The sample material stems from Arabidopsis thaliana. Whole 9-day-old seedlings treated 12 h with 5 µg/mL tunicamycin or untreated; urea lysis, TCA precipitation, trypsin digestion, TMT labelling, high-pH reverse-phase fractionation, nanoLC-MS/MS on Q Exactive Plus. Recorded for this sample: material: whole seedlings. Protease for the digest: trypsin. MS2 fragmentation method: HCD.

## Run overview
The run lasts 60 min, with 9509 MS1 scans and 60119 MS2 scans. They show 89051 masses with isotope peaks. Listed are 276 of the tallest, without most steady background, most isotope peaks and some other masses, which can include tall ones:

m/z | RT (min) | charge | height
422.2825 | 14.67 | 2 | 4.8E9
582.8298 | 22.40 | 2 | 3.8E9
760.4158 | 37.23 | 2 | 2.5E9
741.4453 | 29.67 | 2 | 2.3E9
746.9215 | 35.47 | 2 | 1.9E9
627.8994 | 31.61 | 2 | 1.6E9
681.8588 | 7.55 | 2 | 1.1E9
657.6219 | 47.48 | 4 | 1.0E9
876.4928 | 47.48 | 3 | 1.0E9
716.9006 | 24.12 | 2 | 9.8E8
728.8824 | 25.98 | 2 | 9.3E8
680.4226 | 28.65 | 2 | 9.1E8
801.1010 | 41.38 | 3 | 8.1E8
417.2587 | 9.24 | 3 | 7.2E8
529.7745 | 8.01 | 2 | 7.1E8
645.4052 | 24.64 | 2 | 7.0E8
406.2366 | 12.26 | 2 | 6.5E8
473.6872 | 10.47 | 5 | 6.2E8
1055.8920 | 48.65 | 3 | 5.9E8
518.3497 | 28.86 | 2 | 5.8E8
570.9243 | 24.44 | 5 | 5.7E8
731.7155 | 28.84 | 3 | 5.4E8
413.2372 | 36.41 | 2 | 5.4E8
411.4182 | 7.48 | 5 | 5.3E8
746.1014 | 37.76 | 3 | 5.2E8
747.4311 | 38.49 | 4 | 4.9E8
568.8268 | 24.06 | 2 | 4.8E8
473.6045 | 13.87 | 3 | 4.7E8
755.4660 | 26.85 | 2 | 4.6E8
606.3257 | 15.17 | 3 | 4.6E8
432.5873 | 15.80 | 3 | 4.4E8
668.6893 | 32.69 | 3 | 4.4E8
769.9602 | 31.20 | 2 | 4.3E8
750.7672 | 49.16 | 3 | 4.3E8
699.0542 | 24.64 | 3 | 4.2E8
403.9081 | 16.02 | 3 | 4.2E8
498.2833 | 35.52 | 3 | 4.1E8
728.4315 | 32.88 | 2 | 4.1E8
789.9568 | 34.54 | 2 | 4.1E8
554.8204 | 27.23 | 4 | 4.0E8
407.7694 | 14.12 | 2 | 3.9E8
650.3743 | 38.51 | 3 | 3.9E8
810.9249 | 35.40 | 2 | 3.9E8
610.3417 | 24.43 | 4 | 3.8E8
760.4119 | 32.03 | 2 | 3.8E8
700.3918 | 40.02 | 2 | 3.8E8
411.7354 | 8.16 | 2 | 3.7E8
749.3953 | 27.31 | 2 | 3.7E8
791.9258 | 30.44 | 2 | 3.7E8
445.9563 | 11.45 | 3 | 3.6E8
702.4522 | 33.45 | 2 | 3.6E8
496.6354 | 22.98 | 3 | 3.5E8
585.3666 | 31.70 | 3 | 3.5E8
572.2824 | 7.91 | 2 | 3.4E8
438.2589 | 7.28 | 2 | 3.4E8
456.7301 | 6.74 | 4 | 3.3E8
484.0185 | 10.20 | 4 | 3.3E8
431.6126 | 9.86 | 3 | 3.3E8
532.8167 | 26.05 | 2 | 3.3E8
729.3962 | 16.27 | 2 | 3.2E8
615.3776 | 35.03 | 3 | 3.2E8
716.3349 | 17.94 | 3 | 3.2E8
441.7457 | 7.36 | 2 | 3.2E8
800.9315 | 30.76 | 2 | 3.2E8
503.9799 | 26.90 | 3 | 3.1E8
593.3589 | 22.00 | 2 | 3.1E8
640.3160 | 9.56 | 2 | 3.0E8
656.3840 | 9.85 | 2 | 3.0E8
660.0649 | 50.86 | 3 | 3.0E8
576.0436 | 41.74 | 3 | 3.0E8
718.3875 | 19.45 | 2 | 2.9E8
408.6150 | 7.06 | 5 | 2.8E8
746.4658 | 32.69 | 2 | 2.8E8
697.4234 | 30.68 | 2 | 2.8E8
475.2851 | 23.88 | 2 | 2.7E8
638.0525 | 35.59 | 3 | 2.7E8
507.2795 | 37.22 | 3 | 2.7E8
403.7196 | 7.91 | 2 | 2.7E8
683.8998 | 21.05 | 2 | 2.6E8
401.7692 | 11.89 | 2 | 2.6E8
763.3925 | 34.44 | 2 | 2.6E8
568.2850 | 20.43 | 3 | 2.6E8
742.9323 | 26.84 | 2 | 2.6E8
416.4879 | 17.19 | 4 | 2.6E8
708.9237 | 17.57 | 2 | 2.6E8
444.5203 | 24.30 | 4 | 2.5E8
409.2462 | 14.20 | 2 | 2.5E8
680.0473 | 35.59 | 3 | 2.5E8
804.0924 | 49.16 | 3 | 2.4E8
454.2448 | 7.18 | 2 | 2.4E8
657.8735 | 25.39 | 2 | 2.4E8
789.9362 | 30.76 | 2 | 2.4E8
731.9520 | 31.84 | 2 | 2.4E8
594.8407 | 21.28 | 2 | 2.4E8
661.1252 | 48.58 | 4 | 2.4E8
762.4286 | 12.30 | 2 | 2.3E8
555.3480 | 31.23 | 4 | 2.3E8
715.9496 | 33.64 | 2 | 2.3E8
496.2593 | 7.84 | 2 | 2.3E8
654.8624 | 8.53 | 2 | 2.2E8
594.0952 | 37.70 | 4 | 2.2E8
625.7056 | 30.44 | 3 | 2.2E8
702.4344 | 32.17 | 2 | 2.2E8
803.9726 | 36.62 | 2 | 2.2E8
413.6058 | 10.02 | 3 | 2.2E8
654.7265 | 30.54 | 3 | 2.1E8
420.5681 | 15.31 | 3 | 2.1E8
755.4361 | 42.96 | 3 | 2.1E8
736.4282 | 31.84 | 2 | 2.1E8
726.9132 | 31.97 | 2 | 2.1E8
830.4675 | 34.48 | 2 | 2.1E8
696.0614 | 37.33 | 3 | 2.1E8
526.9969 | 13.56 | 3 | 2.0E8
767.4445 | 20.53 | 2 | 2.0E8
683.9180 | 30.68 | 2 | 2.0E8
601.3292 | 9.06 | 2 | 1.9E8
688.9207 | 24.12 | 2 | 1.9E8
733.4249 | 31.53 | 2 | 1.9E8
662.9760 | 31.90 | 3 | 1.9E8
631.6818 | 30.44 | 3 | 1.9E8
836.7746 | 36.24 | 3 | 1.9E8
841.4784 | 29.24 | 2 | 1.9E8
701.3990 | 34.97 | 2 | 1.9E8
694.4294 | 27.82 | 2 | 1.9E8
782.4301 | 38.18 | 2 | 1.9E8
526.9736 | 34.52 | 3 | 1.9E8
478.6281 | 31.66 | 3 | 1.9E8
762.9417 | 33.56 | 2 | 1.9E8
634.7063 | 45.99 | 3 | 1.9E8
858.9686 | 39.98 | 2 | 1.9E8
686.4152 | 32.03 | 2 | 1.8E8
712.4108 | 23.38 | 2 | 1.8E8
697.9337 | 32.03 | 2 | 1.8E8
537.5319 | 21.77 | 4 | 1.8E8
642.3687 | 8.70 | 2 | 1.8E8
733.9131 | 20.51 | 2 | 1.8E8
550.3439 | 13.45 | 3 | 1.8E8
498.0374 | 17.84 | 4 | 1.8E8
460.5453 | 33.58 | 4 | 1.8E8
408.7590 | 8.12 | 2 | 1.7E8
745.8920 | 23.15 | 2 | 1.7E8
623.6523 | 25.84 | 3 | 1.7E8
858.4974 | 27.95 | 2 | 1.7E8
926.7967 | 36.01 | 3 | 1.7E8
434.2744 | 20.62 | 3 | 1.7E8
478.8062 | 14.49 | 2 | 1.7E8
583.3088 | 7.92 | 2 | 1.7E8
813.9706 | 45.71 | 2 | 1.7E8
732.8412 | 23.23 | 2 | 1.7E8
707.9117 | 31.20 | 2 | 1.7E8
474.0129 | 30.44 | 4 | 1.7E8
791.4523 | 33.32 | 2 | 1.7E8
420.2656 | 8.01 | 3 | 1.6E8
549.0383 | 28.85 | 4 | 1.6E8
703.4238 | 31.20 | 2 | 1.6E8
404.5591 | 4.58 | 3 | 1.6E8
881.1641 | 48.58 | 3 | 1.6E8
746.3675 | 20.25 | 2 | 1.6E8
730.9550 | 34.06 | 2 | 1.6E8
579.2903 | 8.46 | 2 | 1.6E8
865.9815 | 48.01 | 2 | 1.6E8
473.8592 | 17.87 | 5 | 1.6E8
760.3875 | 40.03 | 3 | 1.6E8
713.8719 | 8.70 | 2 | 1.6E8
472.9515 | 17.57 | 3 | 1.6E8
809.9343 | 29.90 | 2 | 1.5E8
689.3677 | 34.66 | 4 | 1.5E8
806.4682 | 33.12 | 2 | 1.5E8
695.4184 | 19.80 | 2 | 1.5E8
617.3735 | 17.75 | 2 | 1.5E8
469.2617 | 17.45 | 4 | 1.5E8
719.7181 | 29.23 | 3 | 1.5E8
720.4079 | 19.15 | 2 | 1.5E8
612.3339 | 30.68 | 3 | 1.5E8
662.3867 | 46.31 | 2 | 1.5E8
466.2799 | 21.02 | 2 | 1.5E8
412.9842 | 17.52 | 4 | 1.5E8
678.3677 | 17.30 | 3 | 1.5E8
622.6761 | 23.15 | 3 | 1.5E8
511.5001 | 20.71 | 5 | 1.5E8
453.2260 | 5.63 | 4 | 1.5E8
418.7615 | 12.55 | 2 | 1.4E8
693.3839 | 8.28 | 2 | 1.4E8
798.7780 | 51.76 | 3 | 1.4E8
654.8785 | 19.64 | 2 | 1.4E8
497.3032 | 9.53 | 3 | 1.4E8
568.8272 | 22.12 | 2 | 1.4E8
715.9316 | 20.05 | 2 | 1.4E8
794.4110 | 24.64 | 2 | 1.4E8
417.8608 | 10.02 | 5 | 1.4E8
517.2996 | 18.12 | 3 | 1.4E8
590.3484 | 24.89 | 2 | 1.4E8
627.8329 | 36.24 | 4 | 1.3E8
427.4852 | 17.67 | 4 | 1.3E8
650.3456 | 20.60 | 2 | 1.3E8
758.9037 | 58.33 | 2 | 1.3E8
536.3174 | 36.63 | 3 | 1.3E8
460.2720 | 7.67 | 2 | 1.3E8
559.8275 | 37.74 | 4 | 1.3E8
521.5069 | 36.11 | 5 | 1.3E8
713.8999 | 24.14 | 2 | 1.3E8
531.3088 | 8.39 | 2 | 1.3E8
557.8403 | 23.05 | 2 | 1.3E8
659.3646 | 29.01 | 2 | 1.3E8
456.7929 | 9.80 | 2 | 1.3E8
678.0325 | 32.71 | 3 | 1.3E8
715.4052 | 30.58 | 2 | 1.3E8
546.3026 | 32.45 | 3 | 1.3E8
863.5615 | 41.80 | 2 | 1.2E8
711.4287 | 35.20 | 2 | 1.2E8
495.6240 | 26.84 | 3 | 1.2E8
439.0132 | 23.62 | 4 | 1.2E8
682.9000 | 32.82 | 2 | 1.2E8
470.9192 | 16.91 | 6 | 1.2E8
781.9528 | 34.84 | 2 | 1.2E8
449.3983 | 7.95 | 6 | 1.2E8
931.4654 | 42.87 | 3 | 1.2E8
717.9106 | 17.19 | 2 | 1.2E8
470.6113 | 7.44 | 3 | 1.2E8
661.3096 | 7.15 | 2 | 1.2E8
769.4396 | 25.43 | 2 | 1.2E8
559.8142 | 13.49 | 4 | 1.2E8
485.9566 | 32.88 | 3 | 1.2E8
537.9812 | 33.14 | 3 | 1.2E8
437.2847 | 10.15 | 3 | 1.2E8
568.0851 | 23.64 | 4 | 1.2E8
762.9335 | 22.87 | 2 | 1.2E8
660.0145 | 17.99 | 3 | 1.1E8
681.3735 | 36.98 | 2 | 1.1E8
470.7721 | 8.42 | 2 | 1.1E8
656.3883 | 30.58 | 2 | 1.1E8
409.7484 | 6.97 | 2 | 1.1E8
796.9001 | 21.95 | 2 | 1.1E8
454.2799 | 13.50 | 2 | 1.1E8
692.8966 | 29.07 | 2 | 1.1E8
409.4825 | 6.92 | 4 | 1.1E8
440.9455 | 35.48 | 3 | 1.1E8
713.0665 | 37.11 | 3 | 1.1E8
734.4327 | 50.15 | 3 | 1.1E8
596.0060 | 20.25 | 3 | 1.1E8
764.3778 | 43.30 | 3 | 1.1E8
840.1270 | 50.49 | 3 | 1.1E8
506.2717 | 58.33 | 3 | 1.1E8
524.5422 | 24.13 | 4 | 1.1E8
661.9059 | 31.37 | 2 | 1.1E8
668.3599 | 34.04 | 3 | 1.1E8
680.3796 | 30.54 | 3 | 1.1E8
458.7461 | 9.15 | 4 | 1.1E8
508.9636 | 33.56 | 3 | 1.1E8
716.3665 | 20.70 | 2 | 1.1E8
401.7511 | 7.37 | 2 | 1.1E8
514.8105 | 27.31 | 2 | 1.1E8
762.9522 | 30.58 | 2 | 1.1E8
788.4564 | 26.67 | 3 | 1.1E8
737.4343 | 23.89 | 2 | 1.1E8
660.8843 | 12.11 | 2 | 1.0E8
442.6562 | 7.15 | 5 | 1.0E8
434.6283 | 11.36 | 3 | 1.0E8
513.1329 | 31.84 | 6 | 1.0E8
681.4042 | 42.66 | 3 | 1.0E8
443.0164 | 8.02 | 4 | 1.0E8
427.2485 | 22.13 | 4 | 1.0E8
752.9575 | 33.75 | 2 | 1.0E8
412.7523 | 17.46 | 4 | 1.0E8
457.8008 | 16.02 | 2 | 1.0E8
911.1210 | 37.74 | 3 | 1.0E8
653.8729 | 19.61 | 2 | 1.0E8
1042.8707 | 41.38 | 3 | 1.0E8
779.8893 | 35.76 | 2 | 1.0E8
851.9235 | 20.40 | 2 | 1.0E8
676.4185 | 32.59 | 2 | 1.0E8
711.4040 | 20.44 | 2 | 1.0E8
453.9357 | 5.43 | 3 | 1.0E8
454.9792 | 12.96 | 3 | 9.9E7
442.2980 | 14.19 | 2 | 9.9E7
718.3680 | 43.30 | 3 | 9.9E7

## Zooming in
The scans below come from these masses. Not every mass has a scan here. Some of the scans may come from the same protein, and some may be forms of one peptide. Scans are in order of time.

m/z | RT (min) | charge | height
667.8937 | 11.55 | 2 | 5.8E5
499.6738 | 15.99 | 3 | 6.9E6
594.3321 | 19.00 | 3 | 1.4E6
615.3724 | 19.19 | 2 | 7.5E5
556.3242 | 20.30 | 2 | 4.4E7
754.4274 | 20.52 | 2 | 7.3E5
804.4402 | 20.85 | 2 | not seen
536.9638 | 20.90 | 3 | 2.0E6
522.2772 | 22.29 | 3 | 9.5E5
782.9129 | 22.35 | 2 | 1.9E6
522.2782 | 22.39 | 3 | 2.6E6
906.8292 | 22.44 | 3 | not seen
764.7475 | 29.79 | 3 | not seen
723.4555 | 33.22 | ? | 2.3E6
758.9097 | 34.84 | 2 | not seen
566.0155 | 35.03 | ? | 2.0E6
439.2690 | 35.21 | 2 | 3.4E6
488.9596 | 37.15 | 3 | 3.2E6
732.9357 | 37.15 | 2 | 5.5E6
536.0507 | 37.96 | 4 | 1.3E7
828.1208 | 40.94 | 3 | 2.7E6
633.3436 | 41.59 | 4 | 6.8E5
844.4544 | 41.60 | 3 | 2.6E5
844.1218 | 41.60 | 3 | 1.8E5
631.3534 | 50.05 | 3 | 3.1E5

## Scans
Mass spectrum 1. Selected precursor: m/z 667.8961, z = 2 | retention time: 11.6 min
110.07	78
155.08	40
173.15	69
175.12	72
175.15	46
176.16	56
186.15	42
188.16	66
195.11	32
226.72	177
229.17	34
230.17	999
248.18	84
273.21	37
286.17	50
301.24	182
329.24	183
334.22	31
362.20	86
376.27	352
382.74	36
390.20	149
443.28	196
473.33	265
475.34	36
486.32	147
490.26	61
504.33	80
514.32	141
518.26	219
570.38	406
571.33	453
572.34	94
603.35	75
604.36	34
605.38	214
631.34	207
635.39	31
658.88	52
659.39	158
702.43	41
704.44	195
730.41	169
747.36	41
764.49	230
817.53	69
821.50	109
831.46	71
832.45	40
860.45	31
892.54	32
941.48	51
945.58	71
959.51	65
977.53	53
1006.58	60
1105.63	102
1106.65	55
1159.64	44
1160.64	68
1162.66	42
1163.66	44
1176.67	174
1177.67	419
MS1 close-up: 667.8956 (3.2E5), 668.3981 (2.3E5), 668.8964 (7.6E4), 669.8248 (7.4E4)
Interpretation: (+229.16)-C(+57.02)QIVTQK(+229.16)
Assignment confidence: confident
Source protein: Transcription regulator (NOT1, F4HVV6)
Fragment annotation: 230.17 is intact tag, 362.20 is a1, 376.27 is y1, 390.20 is b1, 486.32 is y2-H2O, 490.26 is a2, 504.33 is y2, 518.26 is b2, 603.35 is a3, 604.36 is a3 M+1, 605.38 is y3, 631.34 is b3, 658.88 is prec-H2O^2+, 704.44 is y4, 730.41 is b4, 817.53 is y5, 831.46 is b5, 945.58 is y6, 959.51 is b6
Probable co-eluting peptide: (+229.16)-VNAGPPPPK(+229.16), 2+, precursor 667.91. Ions: 443.28 is b2, 473.33 is y2, 514.32 is b3, 570.38 is y3, 571.33 is b4, 764.49 is y5, 821.50 is y6, 892.54 is y7, 1006.58 is y8

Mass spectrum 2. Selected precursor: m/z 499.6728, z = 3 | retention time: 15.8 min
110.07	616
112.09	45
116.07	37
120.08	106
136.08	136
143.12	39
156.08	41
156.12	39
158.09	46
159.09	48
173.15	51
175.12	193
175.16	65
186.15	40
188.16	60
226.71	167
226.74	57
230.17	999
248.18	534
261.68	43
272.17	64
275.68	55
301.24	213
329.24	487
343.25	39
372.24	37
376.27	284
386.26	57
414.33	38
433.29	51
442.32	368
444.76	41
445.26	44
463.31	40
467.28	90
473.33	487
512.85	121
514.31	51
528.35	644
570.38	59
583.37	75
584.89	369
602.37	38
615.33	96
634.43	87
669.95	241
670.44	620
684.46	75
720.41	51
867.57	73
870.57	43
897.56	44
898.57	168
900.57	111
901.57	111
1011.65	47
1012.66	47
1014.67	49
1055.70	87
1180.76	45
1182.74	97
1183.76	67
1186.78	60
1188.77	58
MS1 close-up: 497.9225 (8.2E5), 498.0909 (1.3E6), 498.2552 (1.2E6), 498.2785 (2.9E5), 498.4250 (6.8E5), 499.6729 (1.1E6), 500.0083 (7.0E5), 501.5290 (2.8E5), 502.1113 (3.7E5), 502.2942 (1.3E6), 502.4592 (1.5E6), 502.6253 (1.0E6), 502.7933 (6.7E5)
Interpretation: (+229.16)-VLPQK(+229.16)PK(+229.16)
Assignment confidence: confident
Source protein: Extradiol ring-cleavage dioxygenase (LIGB, Q949R4)
Fragment annotation: 230.17 is intact tag, 301.24 is a1, 329.24 is b1, 376.27 is y1, 414.33 is a2, 442.32 is b2, 473.33 is y2, 512.85 is b5^2+, 528.35 is y5^2+, 583.37 is int(PQK(+229.16)), 584.89 is y6^2+, 1055.70 is y5

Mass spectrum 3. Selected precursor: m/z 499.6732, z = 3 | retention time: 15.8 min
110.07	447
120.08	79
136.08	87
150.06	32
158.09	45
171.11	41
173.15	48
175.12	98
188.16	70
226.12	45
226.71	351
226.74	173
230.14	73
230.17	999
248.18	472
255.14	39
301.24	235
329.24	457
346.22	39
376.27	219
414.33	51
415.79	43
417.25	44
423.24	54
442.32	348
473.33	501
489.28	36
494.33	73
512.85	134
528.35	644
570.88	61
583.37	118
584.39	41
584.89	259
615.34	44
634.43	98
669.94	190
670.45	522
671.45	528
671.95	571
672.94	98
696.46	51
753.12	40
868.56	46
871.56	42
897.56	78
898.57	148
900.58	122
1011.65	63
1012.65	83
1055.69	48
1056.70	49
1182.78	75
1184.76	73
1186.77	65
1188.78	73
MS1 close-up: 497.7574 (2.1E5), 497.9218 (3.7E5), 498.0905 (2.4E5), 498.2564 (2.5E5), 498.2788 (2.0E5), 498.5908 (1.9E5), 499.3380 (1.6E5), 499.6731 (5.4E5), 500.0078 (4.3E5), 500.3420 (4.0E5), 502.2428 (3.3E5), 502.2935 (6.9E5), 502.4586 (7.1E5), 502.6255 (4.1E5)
The same precursor as scan 2 and at about the same time. Shared peaks include scan 2's b1, b2, b5^2+, y1, y2, y5, y5^2+ and y6^2+.
Interpretation: (+229.16)-VLPQK(+229.16)PK(+229.16)
Assignment confidence: confident
Source protein: Extradiol ring-cleavage dioxygenase (LIGB, Q949R4)
Fragment annotation: 230.17 is intact tag, 301.24 is a1, 329.24 is b1, 376.27 is y1, 414.33 is a2, 415.79 is y3^2+, 442.32 is b2, 473.33 is y2, 512.85 is b5^2+, 528.35 is y5^2+, 583.37 is int(PQK(+229.16)), 584.89 is y6^2+, 696.46 is int(LPQK(+229.16)), 1055.69 is y5, 1056.70 is y5 M+1

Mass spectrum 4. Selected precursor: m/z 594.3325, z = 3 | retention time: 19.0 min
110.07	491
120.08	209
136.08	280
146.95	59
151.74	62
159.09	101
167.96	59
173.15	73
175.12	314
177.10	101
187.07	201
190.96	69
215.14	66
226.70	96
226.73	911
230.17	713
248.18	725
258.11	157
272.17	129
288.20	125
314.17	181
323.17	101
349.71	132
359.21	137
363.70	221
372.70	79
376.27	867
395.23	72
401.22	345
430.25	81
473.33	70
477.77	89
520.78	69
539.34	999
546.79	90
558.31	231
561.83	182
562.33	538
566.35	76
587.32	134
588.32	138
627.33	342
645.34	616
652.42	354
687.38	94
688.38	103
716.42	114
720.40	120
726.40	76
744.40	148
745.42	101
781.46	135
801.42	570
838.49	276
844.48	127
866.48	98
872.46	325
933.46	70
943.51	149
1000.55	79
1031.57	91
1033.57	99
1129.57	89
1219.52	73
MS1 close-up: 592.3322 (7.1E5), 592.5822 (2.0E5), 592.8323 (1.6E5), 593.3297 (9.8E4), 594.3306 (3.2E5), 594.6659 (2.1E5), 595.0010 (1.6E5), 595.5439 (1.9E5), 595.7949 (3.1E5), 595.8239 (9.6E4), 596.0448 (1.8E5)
Interpretation: (+229.16)-EAQSVGAAGELYK(+229.16)
Assignment confidence: confident
Source protein: hypothetical protein (AN1_LOCUS9423, A0A5S9X2M9)
Fragment annotation: 136.08 is Imm-Y, 187.07 is int(GE), 230.17 is intact tag, 258.11 is int(AGE), 359.21 is b1, 376.27 is y1, 430.25 is b2, 539.34 is y2, 558.31 is b3, 588.32 is prec-H2O^3+, 627.33 is b4-H2O, 645.34 is b4, 652.42 is y3, 716.42 is a5, 726.40 is b5-H2O, 744.40 is b5, 745.42 is b5 M+1, 781.46 is y4, 801.42 is b6, 838.49 is y5, 844.48 is a7, 872.46 is b7, 943.51 is b8, 1129.57 is b10

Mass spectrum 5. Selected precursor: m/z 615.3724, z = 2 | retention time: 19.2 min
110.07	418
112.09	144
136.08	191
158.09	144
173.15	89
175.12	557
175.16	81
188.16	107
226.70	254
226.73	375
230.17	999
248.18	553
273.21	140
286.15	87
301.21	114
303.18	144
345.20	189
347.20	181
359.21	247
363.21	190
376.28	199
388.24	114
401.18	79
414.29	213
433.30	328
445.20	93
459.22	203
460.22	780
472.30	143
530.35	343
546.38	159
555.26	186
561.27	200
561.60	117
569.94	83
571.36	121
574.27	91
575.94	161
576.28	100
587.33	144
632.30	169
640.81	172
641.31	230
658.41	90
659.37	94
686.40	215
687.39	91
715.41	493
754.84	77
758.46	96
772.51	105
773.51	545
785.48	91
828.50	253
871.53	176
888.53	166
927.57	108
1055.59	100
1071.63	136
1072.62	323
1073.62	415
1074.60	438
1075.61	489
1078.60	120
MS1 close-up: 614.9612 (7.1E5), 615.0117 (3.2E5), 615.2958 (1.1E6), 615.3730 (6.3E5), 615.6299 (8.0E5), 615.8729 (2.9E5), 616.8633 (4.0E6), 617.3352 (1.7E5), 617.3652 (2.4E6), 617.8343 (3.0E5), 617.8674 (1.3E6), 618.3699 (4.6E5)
Interpretation: (+229.16)-EIVSGIVQR
Assignment confidence: confident
Source protein: Transcription regulator (NOT1, F4HVV6)
Fragment annotation: 112.09 is Imm-R-NH3, 158.09 is y1-NH3, 175.12 is y1, 230.17 is intact tag, 286.15 is y2-NH3, 303.18 is y2, 359.21 is b1, 472.30 is b2, 571.36 is b3, 659.37 is y6, 715.41 is b5, 758.46 is y7, 828.50 is b6, 871.53 is y8, 927.57 is b7

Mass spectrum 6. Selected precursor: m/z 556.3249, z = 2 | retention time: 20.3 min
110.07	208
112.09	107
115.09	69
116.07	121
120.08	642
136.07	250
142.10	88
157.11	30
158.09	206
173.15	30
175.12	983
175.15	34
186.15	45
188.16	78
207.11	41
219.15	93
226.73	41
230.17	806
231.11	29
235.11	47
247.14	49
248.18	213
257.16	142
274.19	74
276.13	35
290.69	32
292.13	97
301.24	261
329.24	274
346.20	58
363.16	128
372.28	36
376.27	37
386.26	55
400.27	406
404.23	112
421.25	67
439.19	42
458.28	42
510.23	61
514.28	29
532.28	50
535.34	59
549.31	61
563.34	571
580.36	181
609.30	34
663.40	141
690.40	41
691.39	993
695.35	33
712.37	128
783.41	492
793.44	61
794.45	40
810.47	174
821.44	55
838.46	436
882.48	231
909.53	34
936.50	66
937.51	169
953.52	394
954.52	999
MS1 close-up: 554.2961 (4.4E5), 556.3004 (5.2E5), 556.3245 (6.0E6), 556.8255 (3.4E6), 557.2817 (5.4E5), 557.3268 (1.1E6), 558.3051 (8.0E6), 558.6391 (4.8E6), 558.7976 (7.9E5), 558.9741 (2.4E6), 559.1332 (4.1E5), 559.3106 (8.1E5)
Interpretation: (+229.16)-VAYQFVR
Assignment confidence: confident
Source protein: Dicarboxylate transporter 1, chloroplastic (DIT1, Q9LXV3)
Fragment annotation: 112.09 is Imm-R-NH3, 120.08 is Imm-F, 136.07 is Imm-Y, 157.11 is y1-H2O, 158.09 is y1-NH3, 175.12 is y1, 207.11 is int(AY-CO), 219.15 is int(FV-CO), 230.17 is intact tag, 235.11 is int(AY), 247.14 is int(FV), 257.16 is y2-NH3, 274.19 is y2, 276.13 is int(QF), 292.13 is int(YQ), 301.24 is a1, 329.24 is b1, 363.16 is int(AYQ), 372.28 is a2, 400.27 is b2, 404.23 is y3-NH3, 421.25 is y3, 439.19 is int(YQF), 510.23 is int(AYQF), 532.28 is y4-NH3, 535.34 is a3, 549.31 is y4, 563.34 is b3, 663.40 is a4, 691.39 is b4, 695.35 is y5-NH3, 712.37 is y5, 783.41 is y6, 810.47 is a5, 821.44 is b5-NH3, 838.46 is b5

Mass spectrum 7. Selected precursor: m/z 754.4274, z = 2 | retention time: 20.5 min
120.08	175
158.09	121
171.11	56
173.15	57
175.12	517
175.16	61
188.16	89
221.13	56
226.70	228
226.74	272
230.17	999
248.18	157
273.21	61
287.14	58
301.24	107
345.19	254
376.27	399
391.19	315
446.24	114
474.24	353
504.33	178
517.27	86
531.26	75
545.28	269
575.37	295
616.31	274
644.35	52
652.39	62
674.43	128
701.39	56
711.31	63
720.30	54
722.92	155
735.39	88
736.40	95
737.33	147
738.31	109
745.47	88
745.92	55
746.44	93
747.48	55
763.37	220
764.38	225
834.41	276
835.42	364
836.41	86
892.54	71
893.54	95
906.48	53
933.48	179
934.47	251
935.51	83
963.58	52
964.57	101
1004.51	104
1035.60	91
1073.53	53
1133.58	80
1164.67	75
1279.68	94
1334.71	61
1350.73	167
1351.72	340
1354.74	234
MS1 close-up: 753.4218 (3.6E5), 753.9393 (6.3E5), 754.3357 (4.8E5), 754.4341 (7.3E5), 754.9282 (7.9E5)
Interpretation: (+229.16)-DEAAFAVAQK(+229.16)
Assignment confidence: confident
Source protein: Transcription regulator (NOT1, F4HVV6)
Fragment annotation: 120.08 is Imm-F, 230.17 is intact tag, 345.19 is b1, 376.27 is y1, 446.24 is a2, 474.24 is b2, 504.33 is y2, 517.27 is a3, 545.28 is b3, 575.37 is y3, 616.31 is b4, 674.43 is y4, 735.39 is a5, 745.47 is y5, 745.92 is prec-NH3^2+, 763.37 is b5, 834.41 is b6, 892.54 is y6, 933.48 is b7, 963.58 is y7, 1004.51 is b8

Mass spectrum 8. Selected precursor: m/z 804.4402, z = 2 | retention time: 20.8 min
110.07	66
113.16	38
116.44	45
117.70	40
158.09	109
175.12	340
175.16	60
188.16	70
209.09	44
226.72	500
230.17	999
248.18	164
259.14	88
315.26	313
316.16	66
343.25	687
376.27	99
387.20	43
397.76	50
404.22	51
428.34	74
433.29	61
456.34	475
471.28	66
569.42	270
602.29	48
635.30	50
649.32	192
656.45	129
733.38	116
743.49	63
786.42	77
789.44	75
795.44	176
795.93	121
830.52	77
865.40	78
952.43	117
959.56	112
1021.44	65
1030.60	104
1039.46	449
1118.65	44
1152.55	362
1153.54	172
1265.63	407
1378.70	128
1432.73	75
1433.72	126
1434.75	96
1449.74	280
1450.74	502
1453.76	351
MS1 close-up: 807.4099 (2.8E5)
Interpretation: (+229.16)-LLLSSSEASSAGTR
Assignment confidence: confident
Source protein: Transcription regulator (NOT1, F4HVV6)
Fragment annotation: 158.09 is y1-NH3, 175.12 is y1, 230.17 is intact tag, 259.14 is y2-NH3, 315.26 is a1, 316.16 is y3-NH3, 343.25 is b1, 387.20 is y4-NH3, 404.22 is y4, 428.34 is a2, 456.34 is b2, 569.42 is b3, 649.32 is y7, 656.45 is b4, 743.49 is b5, 795.44 is prec-H2O^2+, 795.93 is prec-NH3^2+, 830.52 is b6, 865.40 is y9, 952.43 is y10, 959.56 is b7, 1021.44 is y11-H2O, 1030.60 is b8, 1039.46 is y11, 1152.55 is y12, 1153.54 is y12 M+1, 1265.63 is y13

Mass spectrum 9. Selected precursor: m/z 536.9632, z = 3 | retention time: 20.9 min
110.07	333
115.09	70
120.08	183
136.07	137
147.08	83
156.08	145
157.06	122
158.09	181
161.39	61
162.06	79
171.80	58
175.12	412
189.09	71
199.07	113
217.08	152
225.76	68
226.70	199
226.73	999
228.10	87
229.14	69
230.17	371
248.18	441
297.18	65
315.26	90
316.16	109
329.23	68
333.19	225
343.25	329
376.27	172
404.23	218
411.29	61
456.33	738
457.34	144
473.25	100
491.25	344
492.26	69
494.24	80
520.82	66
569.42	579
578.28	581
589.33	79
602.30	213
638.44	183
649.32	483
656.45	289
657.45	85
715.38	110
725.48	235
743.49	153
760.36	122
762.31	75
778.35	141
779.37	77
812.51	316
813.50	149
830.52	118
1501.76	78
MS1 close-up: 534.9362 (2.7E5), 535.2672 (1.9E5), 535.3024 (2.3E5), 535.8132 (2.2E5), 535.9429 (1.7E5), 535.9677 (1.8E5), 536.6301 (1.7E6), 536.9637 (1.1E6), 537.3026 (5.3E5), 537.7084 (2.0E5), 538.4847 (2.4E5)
Interpretation: (+229.16)-LLLSSSEASSAGTR isolated at M+1
Assignment confidence: confident
Source protein: Transcription regulator (NOT1, F4HVV6)
Fragment annotation: 158.09 is y1-NH3, 175.12 is y1, 189.09 is int(SE-CO), 199.07 is int(SE-H2O), 217.08 is int(SE), 230.17 is intact tag, 315.26 is a1, 316.16 is y3-NH3, 333.19 is y3, 343.25 is b1, 404.23 is y4, 456.33 is b2, 457.34 is b2 M+1, 473.25 is y5-H2O, 491.25 is y5, 492.26 is y5 M+1, 569.42 is b3, 578.28 is y6, 638.44 is b4-H2O, 649.32 is y7, 656.45 is b4, 657.45 is b4 M+1, 725.48 is b5-H2O, 743.49 is b5, 760.36 is y8-H2O, 778.35 is y8, 812.51 is b6-H2O, 813.50 is b6-H2O M+1, 830.52 is b6

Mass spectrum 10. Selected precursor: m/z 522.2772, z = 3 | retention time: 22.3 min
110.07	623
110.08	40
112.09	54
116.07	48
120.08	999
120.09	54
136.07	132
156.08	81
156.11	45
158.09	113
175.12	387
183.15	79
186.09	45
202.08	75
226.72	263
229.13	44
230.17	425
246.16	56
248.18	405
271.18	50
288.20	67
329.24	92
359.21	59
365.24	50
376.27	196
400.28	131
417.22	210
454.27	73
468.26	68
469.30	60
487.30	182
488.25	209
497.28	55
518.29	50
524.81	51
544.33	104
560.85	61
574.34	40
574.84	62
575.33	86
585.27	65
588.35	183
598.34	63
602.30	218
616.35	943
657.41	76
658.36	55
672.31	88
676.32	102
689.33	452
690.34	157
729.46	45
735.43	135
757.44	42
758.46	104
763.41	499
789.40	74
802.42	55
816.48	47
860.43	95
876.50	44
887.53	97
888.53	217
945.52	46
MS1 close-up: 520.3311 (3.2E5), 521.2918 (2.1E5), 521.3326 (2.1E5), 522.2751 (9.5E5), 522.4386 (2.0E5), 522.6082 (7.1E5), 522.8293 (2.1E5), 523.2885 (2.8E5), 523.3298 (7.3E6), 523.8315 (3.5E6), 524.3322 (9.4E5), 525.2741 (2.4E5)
Interpretation: (+229.16)-VASEFLSNAGNAR
Assignment confidence: confident
Source protein: Transcription regulator (NOT1, F4HVV6)
Fragment annotation: 112.09 is Imm-R-NH3, 120.08 is Imm-F, 158.09 is y1-NH3, 175.12 is y1, 186.09 is int(NA), 202.08 is int(SN), 229.13 is y2-NH3, 230.17 is intact tag, 246.16 is y2, 329.24 is b1, 400.28 is b2, 417.22 is y4, 469.30 is b3-H2O, 487.30 is b3, 488.25 is y5, 585.27 is y6-NH3, 588.35 is a4, 598.34 is b4-H2O, 602.30 is y6, 616.35 is b4, 672.31 is y7-NH3, 689.33 is y7, 690.34 is y7 M+1, 735.43 is a5, 763.41 is b5, 802.42 is y8, 876.50 is b6, 945.52 is b7-H2O

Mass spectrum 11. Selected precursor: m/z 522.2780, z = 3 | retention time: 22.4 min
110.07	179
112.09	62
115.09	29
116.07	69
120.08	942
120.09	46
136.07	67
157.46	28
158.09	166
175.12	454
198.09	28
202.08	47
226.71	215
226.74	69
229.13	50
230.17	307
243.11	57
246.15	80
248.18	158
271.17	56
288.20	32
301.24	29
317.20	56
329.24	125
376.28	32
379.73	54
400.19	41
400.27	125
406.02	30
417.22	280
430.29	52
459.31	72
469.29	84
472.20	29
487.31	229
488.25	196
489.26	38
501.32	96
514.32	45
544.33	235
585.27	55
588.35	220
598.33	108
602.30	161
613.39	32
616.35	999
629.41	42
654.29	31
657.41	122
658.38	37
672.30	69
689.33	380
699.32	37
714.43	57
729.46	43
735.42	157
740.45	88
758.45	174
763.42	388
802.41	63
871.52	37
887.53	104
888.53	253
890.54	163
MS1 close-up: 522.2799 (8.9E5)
Same precursor as scan 10 and at about the same time. Recurring here: that scan's b4, b5, y1, y2, y4, y6, y7 and y8.
Interpretation: (+229.16)-VASEFLSNAGNAR
Assignment confidence: confident
Source protein: Transcription regulator (NOT1, F4HVV6)
Fragment annotation: 112.09 is Imm-R-NH3, 120.08 is Imm-F, 158.09 is y1-NH3, 175.12 is y1, 202.08 is int(SN), 229.13 is y2-NH3, 230.17 is intact tag, 243.11 is int(NAG), 246.15 is y2, 329.24 is b1, 400.19 is y4-NH3, 400.27 is b2, 417.22 is y4, 459.31 is a3, 469.29 is b3-H2O, 487.31 is b3, 585.27 is y6-NH3, 588.35 is a4, 598.33 is b4-H2O, 602.30 is y6, 616.35 is b4, 672.30 is y7-NH3, 689.33 is y7, 735.42 is a5, 763.42 is b5, 802.41 is y8

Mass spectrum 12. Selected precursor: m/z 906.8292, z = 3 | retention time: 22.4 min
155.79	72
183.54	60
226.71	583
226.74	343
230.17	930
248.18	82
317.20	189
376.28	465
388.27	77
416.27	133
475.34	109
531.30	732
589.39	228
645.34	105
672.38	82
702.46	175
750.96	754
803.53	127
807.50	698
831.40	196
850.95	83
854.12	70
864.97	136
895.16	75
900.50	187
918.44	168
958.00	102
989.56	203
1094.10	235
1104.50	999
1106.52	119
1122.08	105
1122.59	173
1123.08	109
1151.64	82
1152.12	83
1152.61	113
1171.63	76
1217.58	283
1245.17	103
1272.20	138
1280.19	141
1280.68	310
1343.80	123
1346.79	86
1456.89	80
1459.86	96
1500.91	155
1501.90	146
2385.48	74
Interpretation: (+229.16)-SVDGGGESADLPGK(+229.16)GETINVK(+229.16) isolated at M+1
Assignment confidence: confident
Source protein: Ras-related protein RABA1a (RABA1A, P28185)
Fragment annotation: 230.17 is intact tag, 317.20 is b1, 376.28 is y1, 388.27 is a2, 416.27 is b2, 475.34 is y2, 531.30 is b3, 589.39 is y3, 645.34 is b5, 750.96 is y10^2+, 803.53 is y5, 807.50 is y11^2+, 831.40 is b7, 864.97 is b14^2+, 918.44 is b8, 958.00 is b16^2+, 1094.10 is y18^2+, 1104.50 is b10, 1122.08 is b19^2+, 1122.59 is b19^2+ M+1, 1123.08 is b19^2+ M+2, 1171.63 is b20^2+, 1217.58 is b11, 1500.91 is y10, 1501.90 is y10 M+1

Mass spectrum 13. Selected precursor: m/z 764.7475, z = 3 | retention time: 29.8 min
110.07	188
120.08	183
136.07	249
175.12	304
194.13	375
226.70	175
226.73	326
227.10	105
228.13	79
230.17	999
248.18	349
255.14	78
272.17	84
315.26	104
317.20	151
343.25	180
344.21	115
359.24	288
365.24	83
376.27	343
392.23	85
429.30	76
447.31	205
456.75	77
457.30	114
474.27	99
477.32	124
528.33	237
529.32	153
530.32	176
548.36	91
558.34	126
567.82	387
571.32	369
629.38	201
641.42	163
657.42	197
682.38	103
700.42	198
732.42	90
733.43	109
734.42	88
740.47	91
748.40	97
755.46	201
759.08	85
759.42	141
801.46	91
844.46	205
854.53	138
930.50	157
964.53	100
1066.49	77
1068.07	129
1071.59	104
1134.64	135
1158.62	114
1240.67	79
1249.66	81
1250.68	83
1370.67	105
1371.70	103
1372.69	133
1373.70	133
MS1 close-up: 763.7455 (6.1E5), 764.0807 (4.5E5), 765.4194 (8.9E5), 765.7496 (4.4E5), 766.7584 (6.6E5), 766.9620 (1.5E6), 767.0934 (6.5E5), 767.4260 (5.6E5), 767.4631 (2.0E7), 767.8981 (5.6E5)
Interpretation: (+229.16)-SLPTSELNLAESSDAATK(+229.16)
Assignment confidence: probable
Source protein: Transcription regulator (NOT1, F4HVV6)
Fragment annotation: 230.17 is intact tag, 317.20 is b1, 376.27 is y1, 477.32 is y2, 548.36 is y3, 734.42 is y5, 844.46 is b6, 1071.59 is b8

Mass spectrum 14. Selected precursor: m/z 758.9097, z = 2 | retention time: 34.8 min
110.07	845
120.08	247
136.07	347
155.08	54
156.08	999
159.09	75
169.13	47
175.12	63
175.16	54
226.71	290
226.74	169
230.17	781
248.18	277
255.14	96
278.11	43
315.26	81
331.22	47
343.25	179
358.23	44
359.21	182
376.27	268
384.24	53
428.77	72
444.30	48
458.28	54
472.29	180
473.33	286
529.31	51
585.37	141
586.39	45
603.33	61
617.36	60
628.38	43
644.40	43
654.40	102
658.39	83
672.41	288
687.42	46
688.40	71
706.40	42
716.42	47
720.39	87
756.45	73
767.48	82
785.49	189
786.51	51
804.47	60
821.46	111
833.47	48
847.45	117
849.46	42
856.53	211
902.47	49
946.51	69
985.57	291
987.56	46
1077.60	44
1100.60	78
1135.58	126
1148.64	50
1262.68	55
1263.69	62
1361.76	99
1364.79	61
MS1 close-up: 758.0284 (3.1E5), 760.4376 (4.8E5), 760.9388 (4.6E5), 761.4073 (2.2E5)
Interpretation: (+229.16)-ELLSLAEYNVH
Assignment confidence: confident
Source protein: Transcription regulator (NOT1, F4HVV6)
Fragment annotation: 110.07 is Imm-H, 136.07 is Imm-Y, 156.08 is y1, 230.17 is intact tag, 255.14 is y2, 278.11 is int(YN), 331.22 is a1, 359.21 is b1, 444.30 is a2, 472.29 is b2, 585.37 is b3, 586.39 is b3 M+1, 654.40 is b4-H2O, 672.41 is b4, 767.48 is b5-H2O, 785.49 is b5, 786.51 is b5 M+1, 856.53 is b6, 985.57 is b7, 1148.64 is b8, 1262.68 is b9, 1263.69 is b9 M+1, 1361.76 is b10

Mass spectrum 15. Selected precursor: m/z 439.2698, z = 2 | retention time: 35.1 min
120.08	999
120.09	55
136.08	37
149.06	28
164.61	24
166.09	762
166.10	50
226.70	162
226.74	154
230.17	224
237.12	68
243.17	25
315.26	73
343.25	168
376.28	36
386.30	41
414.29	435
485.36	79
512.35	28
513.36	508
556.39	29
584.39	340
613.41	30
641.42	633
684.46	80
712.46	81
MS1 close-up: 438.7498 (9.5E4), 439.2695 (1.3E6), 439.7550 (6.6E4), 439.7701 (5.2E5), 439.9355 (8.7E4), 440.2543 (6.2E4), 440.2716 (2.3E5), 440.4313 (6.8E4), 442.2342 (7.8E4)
Interpretation: (+229.16)-LAVAGAF
Assignment confidence: confident
Source protein: hypothetical protein (AN1_LOCUS9423, A0A5S9X2M9)
Fragment annotation: 120.08 is Imm-F, 166.09 is y1, 230.17 is intact tag, 237.12 is y2, 315.26 is a1, 343.25 is b1, 386.30 is a2, 414.29 is b2, 485.36 is a3, 513.36 is b3, 556.39 is a4, 584.39 is b4, 613.41 is a5, 641.42 is b5, 684.46 is a6, 712.46 is b6

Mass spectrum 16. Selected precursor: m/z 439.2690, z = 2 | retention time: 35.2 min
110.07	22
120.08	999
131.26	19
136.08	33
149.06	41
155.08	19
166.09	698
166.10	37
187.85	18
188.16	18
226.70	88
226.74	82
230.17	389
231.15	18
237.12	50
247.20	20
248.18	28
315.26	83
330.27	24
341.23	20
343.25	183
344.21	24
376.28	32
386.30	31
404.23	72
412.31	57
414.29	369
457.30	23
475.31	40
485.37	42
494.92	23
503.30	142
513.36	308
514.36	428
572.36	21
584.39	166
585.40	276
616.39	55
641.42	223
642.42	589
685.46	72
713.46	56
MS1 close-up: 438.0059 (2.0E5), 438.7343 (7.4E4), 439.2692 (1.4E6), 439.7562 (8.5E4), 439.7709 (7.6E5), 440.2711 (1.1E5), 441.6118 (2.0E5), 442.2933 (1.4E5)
Same precursor as scan 15 and at about the same time. Shared peaks include that scan's b1, b2, b3, b4, b5, y1 and y2.
Interpretation: (+229.16)-LAVAGAF
Assignment confidence: confident
Source protein: hypothetical protein (AN1_LOCUS9423, A0A5S9X2M9)
Fragment annotation: 120.08 is Imm-F, 166.09 is y1, 230.17 is intact tag, 237.12 is y2, 315.26 is a1, 343.25 is b1, 414.29 is b2, 485.37 is a3, 513.36 is b3, 584.39 is b4, 641.42 is b5

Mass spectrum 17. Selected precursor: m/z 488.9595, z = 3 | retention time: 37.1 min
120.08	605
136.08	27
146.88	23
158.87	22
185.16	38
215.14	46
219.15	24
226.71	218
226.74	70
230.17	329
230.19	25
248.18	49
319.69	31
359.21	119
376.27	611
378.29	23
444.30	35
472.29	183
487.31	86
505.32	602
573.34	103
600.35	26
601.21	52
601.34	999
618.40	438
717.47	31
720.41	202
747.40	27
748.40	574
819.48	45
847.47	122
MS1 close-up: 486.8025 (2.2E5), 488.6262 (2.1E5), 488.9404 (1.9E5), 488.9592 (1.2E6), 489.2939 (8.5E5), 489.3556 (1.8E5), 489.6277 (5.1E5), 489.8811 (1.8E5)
Interpretation: (+229.16)-ELEFVLEK(+229.16)
Assignment confidence: confident
Source protein: Probable transcription factor At1g61730 (At1g61730, Q9SYA9)
Fragment annotation: 120.08 is Imm-F, 230.17 is intact tag, 359.21 is b1, 376.27 is y1, 444.30 is a2, 472.29 is b2, 487.31 is y2-H2O, 505.32 is y2, 573.34 is a3, 601.34 is b3, 618.40 is y3, 717.47 is y4, 720.41 is a4, 748.40 is b4, 819.48 is a5, 847.47 is b5

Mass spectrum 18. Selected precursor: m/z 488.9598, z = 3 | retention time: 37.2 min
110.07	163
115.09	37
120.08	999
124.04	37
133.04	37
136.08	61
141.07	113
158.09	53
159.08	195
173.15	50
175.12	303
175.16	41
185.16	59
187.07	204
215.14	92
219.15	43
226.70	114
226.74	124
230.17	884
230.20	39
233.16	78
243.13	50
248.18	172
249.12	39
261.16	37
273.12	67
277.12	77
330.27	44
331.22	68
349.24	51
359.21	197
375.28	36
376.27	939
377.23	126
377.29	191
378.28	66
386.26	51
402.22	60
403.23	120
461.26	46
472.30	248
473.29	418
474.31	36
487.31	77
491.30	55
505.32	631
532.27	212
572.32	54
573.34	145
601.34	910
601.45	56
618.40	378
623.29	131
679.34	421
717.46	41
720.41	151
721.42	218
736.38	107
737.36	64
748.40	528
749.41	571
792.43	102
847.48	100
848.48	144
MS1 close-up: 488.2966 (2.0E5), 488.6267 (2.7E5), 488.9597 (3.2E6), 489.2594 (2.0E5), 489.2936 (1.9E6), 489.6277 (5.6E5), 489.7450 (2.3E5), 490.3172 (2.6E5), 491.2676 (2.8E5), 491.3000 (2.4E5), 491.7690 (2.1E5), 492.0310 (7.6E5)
The same precursor as scan 17 and at about the same time. Recurring here: scan 17's b2, b3, b4, b5, y1, y2, y3 and y4.
Interpretation: (+229.16)-ELEFVLEK(+229.16)
Assignment confidence: confident
Source protein: Probable transcription factor At1g61730 (At1g61730, Q9SYA9)
Fragment annotation: 120.08 is Imm-F, 215.14 is int(LE-CO), 230.17 is intact tag, 243.13 is int(LE), 249.12 is int(EF-CO), 277.12 is int(EF), 331.22 is a1, 359.21 is b1, 376.27 is y1, 472.30 is b2, 487.31 is y2-H2O, 505.32 is y2, 573.34 is a3, 601.34 is b3, 618.40 is y3, 717.46 is y4, 720.41 is a4, 748.40 is b4, 847.48 is b5

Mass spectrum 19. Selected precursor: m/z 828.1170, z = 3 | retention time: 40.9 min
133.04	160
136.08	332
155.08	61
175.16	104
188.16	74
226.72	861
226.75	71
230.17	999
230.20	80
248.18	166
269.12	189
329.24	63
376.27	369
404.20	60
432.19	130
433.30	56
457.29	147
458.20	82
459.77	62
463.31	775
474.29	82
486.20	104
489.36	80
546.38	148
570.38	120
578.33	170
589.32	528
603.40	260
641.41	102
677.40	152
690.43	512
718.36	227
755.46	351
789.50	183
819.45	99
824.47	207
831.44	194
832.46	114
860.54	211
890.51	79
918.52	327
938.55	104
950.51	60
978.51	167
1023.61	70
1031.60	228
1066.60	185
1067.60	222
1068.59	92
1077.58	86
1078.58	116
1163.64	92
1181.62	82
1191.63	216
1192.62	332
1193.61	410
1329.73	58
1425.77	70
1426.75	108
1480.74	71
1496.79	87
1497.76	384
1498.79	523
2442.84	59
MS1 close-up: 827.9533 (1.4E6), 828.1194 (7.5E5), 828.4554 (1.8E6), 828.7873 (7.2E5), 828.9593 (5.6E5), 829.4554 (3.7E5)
Interpretation: (+229.16)-VQIANYLC(+57.02)PGNYAVSGGLK(+229.16)
Assignment confidence: confident
Source protein: hypothetical protein (AN1_LOCUS9423, A0A5S9X2M9)
Fragment annotation: 133.04 is Imm-C(cam), 136.08 is Imm-Y, 230.17 is intact tag, 269.12 is int(PGN), 329.24 is b1, 376.27 is y1, 432.19 is int(PGNY), 457.29 is b2, 489.36 is y2, 546.38 is y3, 570.38 is b3, 589.32 is y10-NH3^2+, 603.40 is y4, 641.41 is b4, 690.43 is y5, 755.46 is b5, 789.50 is y6, 860.54 is y7, 890.51 is a6, 918.52 is b6, 1023.61 is y8, 1031.60 is b7, 1163.64 is a8, 1191.63 is b8

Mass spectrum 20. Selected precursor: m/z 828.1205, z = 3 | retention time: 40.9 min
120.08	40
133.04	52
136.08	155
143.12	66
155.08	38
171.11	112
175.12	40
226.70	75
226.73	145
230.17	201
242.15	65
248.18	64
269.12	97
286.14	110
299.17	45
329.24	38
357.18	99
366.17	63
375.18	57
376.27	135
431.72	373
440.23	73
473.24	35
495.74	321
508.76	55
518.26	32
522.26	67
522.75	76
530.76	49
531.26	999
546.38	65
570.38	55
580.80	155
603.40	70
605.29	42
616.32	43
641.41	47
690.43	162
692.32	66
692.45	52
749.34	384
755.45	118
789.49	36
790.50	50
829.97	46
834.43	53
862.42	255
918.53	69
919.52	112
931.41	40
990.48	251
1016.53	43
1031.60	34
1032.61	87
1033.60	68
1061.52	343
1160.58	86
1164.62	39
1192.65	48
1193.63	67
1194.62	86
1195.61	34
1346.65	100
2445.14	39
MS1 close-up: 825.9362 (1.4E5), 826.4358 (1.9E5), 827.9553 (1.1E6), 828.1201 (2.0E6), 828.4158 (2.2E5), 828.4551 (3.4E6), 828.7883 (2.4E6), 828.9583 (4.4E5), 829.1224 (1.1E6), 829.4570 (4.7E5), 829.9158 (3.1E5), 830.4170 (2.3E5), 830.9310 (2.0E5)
Same precursor as scan 19 and at about the same time. Shared peaks include scan 19's b5, b6, b7, y1, y3, y4, y5 and y6.
Interpretation: (+229.16)-VQIANYLC(+57.02)PGNYAVSGGLK(+229.16)
Assignment confidence: confident
Source protein: hypothetical protein (AN1_LOCUS9423, A0A5S9X2M9)
Fragment annotation: 133.04 is Imm-C(cam), 136.08 is Imm-Y, 230.17 is intact tag, 329.24 is b1, 376.27 is y1, 546.38 is y3, 570.38 is b3, 603.40 is y4, 641.41 is b4, 690.43 is y5, 755.45 is b5, 789.49 is y6, 918.53 is b6, 1031.60 is b7

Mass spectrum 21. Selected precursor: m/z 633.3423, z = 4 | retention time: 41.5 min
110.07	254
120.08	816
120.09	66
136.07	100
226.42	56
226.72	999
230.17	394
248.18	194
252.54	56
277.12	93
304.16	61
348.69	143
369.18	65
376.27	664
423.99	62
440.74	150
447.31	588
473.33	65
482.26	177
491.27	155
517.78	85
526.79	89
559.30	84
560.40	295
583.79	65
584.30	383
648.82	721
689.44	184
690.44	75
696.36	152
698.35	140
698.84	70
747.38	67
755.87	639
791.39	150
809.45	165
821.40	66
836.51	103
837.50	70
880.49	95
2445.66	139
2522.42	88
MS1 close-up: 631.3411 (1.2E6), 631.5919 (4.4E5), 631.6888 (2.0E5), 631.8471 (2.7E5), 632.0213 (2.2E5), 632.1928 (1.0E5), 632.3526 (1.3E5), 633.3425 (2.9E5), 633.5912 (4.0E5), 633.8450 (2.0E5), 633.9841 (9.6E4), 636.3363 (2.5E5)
Interpretation: (+229.16)-NNTHIATADEVDALFELAK(+229.16)
Assignment confidence: confident
Source protein: Vacuolar protein sorting-associated protein 35C (VPS35C, A8R7K9)
Fragment annotation: 110.07 is Imm-H, 120.08 is Imm-F, 230.17 is intact tag, 277.12 is int(FE), 348.69 is b4^2+, 376.27 is y1, 440.74 is b6^2+, 447.31 is y2, 482.26 is b7-H2O^2+, 491.27 is b7^2+, 517.78 is b8-H2O^2+, 526.79 is b8^2+, 559.30 is b3, 560.40 is y3, 584.30 is b9^2+, 648.82 is b10^2+, 689.44 is y4, 690.44 is y4 M+1, 696.36 is b4, 698.35 is b11^2+, 755.87 is b12^2+, 791.39 is b13^2+, 809.45 is b5, 836.51 is y5, 837.50 is y5 M+1, 880.49 is b6

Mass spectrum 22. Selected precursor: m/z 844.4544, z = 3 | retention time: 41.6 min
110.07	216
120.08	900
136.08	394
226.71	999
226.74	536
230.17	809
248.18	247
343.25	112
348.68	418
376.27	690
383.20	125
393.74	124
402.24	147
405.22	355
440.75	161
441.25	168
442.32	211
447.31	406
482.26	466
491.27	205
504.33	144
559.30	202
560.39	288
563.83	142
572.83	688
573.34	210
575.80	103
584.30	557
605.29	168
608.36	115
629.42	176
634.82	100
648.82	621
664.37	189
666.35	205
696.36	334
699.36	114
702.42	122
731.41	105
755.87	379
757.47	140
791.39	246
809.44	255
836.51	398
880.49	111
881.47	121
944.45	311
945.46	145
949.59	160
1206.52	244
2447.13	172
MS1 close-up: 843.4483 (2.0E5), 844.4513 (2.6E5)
Interpretation: (+229.16)-NNTHIATADEVDALFELAK(+229.16) isolated at M+1
Assignment confidence: confident
Source protein: Vacuolar protein sorting-associated protein 35C (VPS35C, A8R7K9)
Fragment annotation: 110.07 is Imm-H, 120.08 is Imm-F, 230.17 is intact tag, 348.68 is b4^2+, 376.27 is y1, 405.22 is b5^2+, 440.75 is b6^2+, 441.25 is b6^2+ M+1, 447.31 is y2, 482.26 is b7-H2O^2+, 491.27 is b7^2+, 559.30 is b3, 560.39 is y3, 575.80 is b9-NH3^2+, 584.30 is b9^2+, 648.82 is b10^2+, 696.36 is b4, 755.87 is b12^2+, 791.39 is b13^2+, 809.44 is b5, 836.51 is y5, 880.49 is b6, 949.59 is y6

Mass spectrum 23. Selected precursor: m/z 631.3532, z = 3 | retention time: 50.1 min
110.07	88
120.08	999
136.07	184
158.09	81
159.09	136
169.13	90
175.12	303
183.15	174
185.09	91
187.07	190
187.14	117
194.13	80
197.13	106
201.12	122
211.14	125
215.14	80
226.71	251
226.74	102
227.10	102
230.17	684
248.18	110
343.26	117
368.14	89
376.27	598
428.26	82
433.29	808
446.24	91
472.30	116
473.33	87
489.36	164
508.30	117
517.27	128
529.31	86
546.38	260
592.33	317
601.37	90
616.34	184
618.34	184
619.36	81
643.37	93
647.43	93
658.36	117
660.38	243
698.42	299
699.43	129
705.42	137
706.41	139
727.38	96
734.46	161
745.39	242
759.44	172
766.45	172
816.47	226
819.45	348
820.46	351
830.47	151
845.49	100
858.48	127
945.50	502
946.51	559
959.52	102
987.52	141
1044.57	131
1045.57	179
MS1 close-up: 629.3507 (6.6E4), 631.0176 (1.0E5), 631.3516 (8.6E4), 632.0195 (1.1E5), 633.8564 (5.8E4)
Interpretation: (+229.16)-FGSALNIETLVAAAER isolated at M+1
Assignment confidence: confident
Source protein: Transcription regulator (NOT1, F4HVV6)
Fragment annotation: 120.08 is Imm-F, 158.09 is y1-NH3, 175.12 is y1, 230.17 is intact tag, 446.24 is y4, 517.27 is y5, 592.33 is b4, 616.34 is y6, 705.42 is b5, 706.41 is b5 M+1, 819.45 is b6, 820.46 is b6 M+1, 830.47 is y8, 959.52 is y9, 1044.57 is b8-NH3, 1045.57 is b8-NH3 M+1

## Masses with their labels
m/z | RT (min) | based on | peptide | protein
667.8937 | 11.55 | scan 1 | (+229.16)-C(+57.02)QIVTQK(+229.16) | NOT1
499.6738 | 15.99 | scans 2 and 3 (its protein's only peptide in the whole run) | (+229.16)-VLPQK(+229.16)PK(+229.16) | LIGB (rests on one peptide)
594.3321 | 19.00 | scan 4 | (+229.16)-EAQSVGAAGELYK(+229.16) | hypothetical protein (A0A5S9X2M9)
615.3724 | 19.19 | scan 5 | (+229.16)-EIVSGIVQR | NOT1
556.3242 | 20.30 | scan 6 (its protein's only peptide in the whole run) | (+229.16)-VAYQFVR | DIT1 (rests on one peptide)
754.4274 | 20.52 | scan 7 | (+229.16)-DEAAFAVAQK(+229.16) | NOT1
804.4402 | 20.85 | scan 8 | (+229.16)-LLLSSSEASSAGTR | NOT1
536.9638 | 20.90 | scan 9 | (+229.16)-LLLSSSEASSAGTR isolated at M+1 | NOT1
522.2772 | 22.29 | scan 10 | (+229.16)-VASEFLSNAGNAR | NOT1
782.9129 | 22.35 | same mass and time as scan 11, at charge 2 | (+229.16)-VASEFLSNAGNAR | NOT1
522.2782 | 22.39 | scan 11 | (+229.16)-VASEFLSNAGNAR | NOT1
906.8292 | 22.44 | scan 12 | (+229.16)-SVDGGGESADLPGK(+229.16)GETINVK(+229.16) isolated at M+1 | RABA1A
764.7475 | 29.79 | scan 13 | (+229.16)-SLPTSELNLAESSDAATK(+229.16) | NOT1
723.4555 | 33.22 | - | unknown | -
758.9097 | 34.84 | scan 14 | (+229.16)-ELLSLAEYNVH | NOT1
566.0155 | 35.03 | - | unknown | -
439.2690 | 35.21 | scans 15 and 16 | (+229.16)-LAVAGAF | hypothetical protein (A0A5S9X2M9)
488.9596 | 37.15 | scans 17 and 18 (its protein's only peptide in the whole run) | (+229.16)-ELEFVLEK(+229.16) | At1g61730 (rests on one peptide)
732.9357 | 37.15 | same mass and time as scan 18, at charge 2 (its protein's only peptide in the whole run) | (+229.16)-ELEFVLEK(+229.16) | At1g61730 (rests on one peptide)
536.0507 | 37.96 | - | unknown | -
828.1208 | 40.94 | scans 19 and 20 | (+229.16)-VQIANYLC(+57.02)PGNYAVSGGLK(+229.16) | hypothetical protein (A0A5S9X2M9)
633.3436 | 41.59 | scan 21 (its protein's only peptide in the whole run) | (+229.16)-NNTHIATADEVDALFELAK(+229.16) | VPS35C (rests on one peptide)
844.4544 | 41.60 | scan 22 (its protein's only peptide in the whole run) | (+229.16)-NNTHIATADEVDALFELAK(+229.16) isolated at M+1 | VPS35C (rests on one peptide)
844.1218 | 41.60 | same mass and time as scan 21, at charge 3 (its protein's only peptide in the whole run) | (+229.16)-NNTHIATADEVDALFELAK(+229.16) | VPS35C (rests on one peptide)
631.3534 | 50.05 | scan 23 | (+229.16)-FGSALNIETLVAAAER isolated at M+1 | NOT1

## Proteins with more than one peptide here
- Scans 1, 5, 7, 8, 9, 10, 11, 13, 14 and 23: 8 peptides of Transcription regulator (NOT1, F4HVV6). These scans cover residues 975-990, 1357-1365, 1565-1577, 1618-1635, 1672-1678, 1710-1719, 1780-1790 and 2251-2264 of its 2431 residues.
- Scans 4, 15, 16, 19 and 20: 3 peptides of hypothetical protein (AN1_LOCUS9423, A0A5S9X2M9). These scans cover residues 107-119, 250-268 and 288-294 of its 393 residues.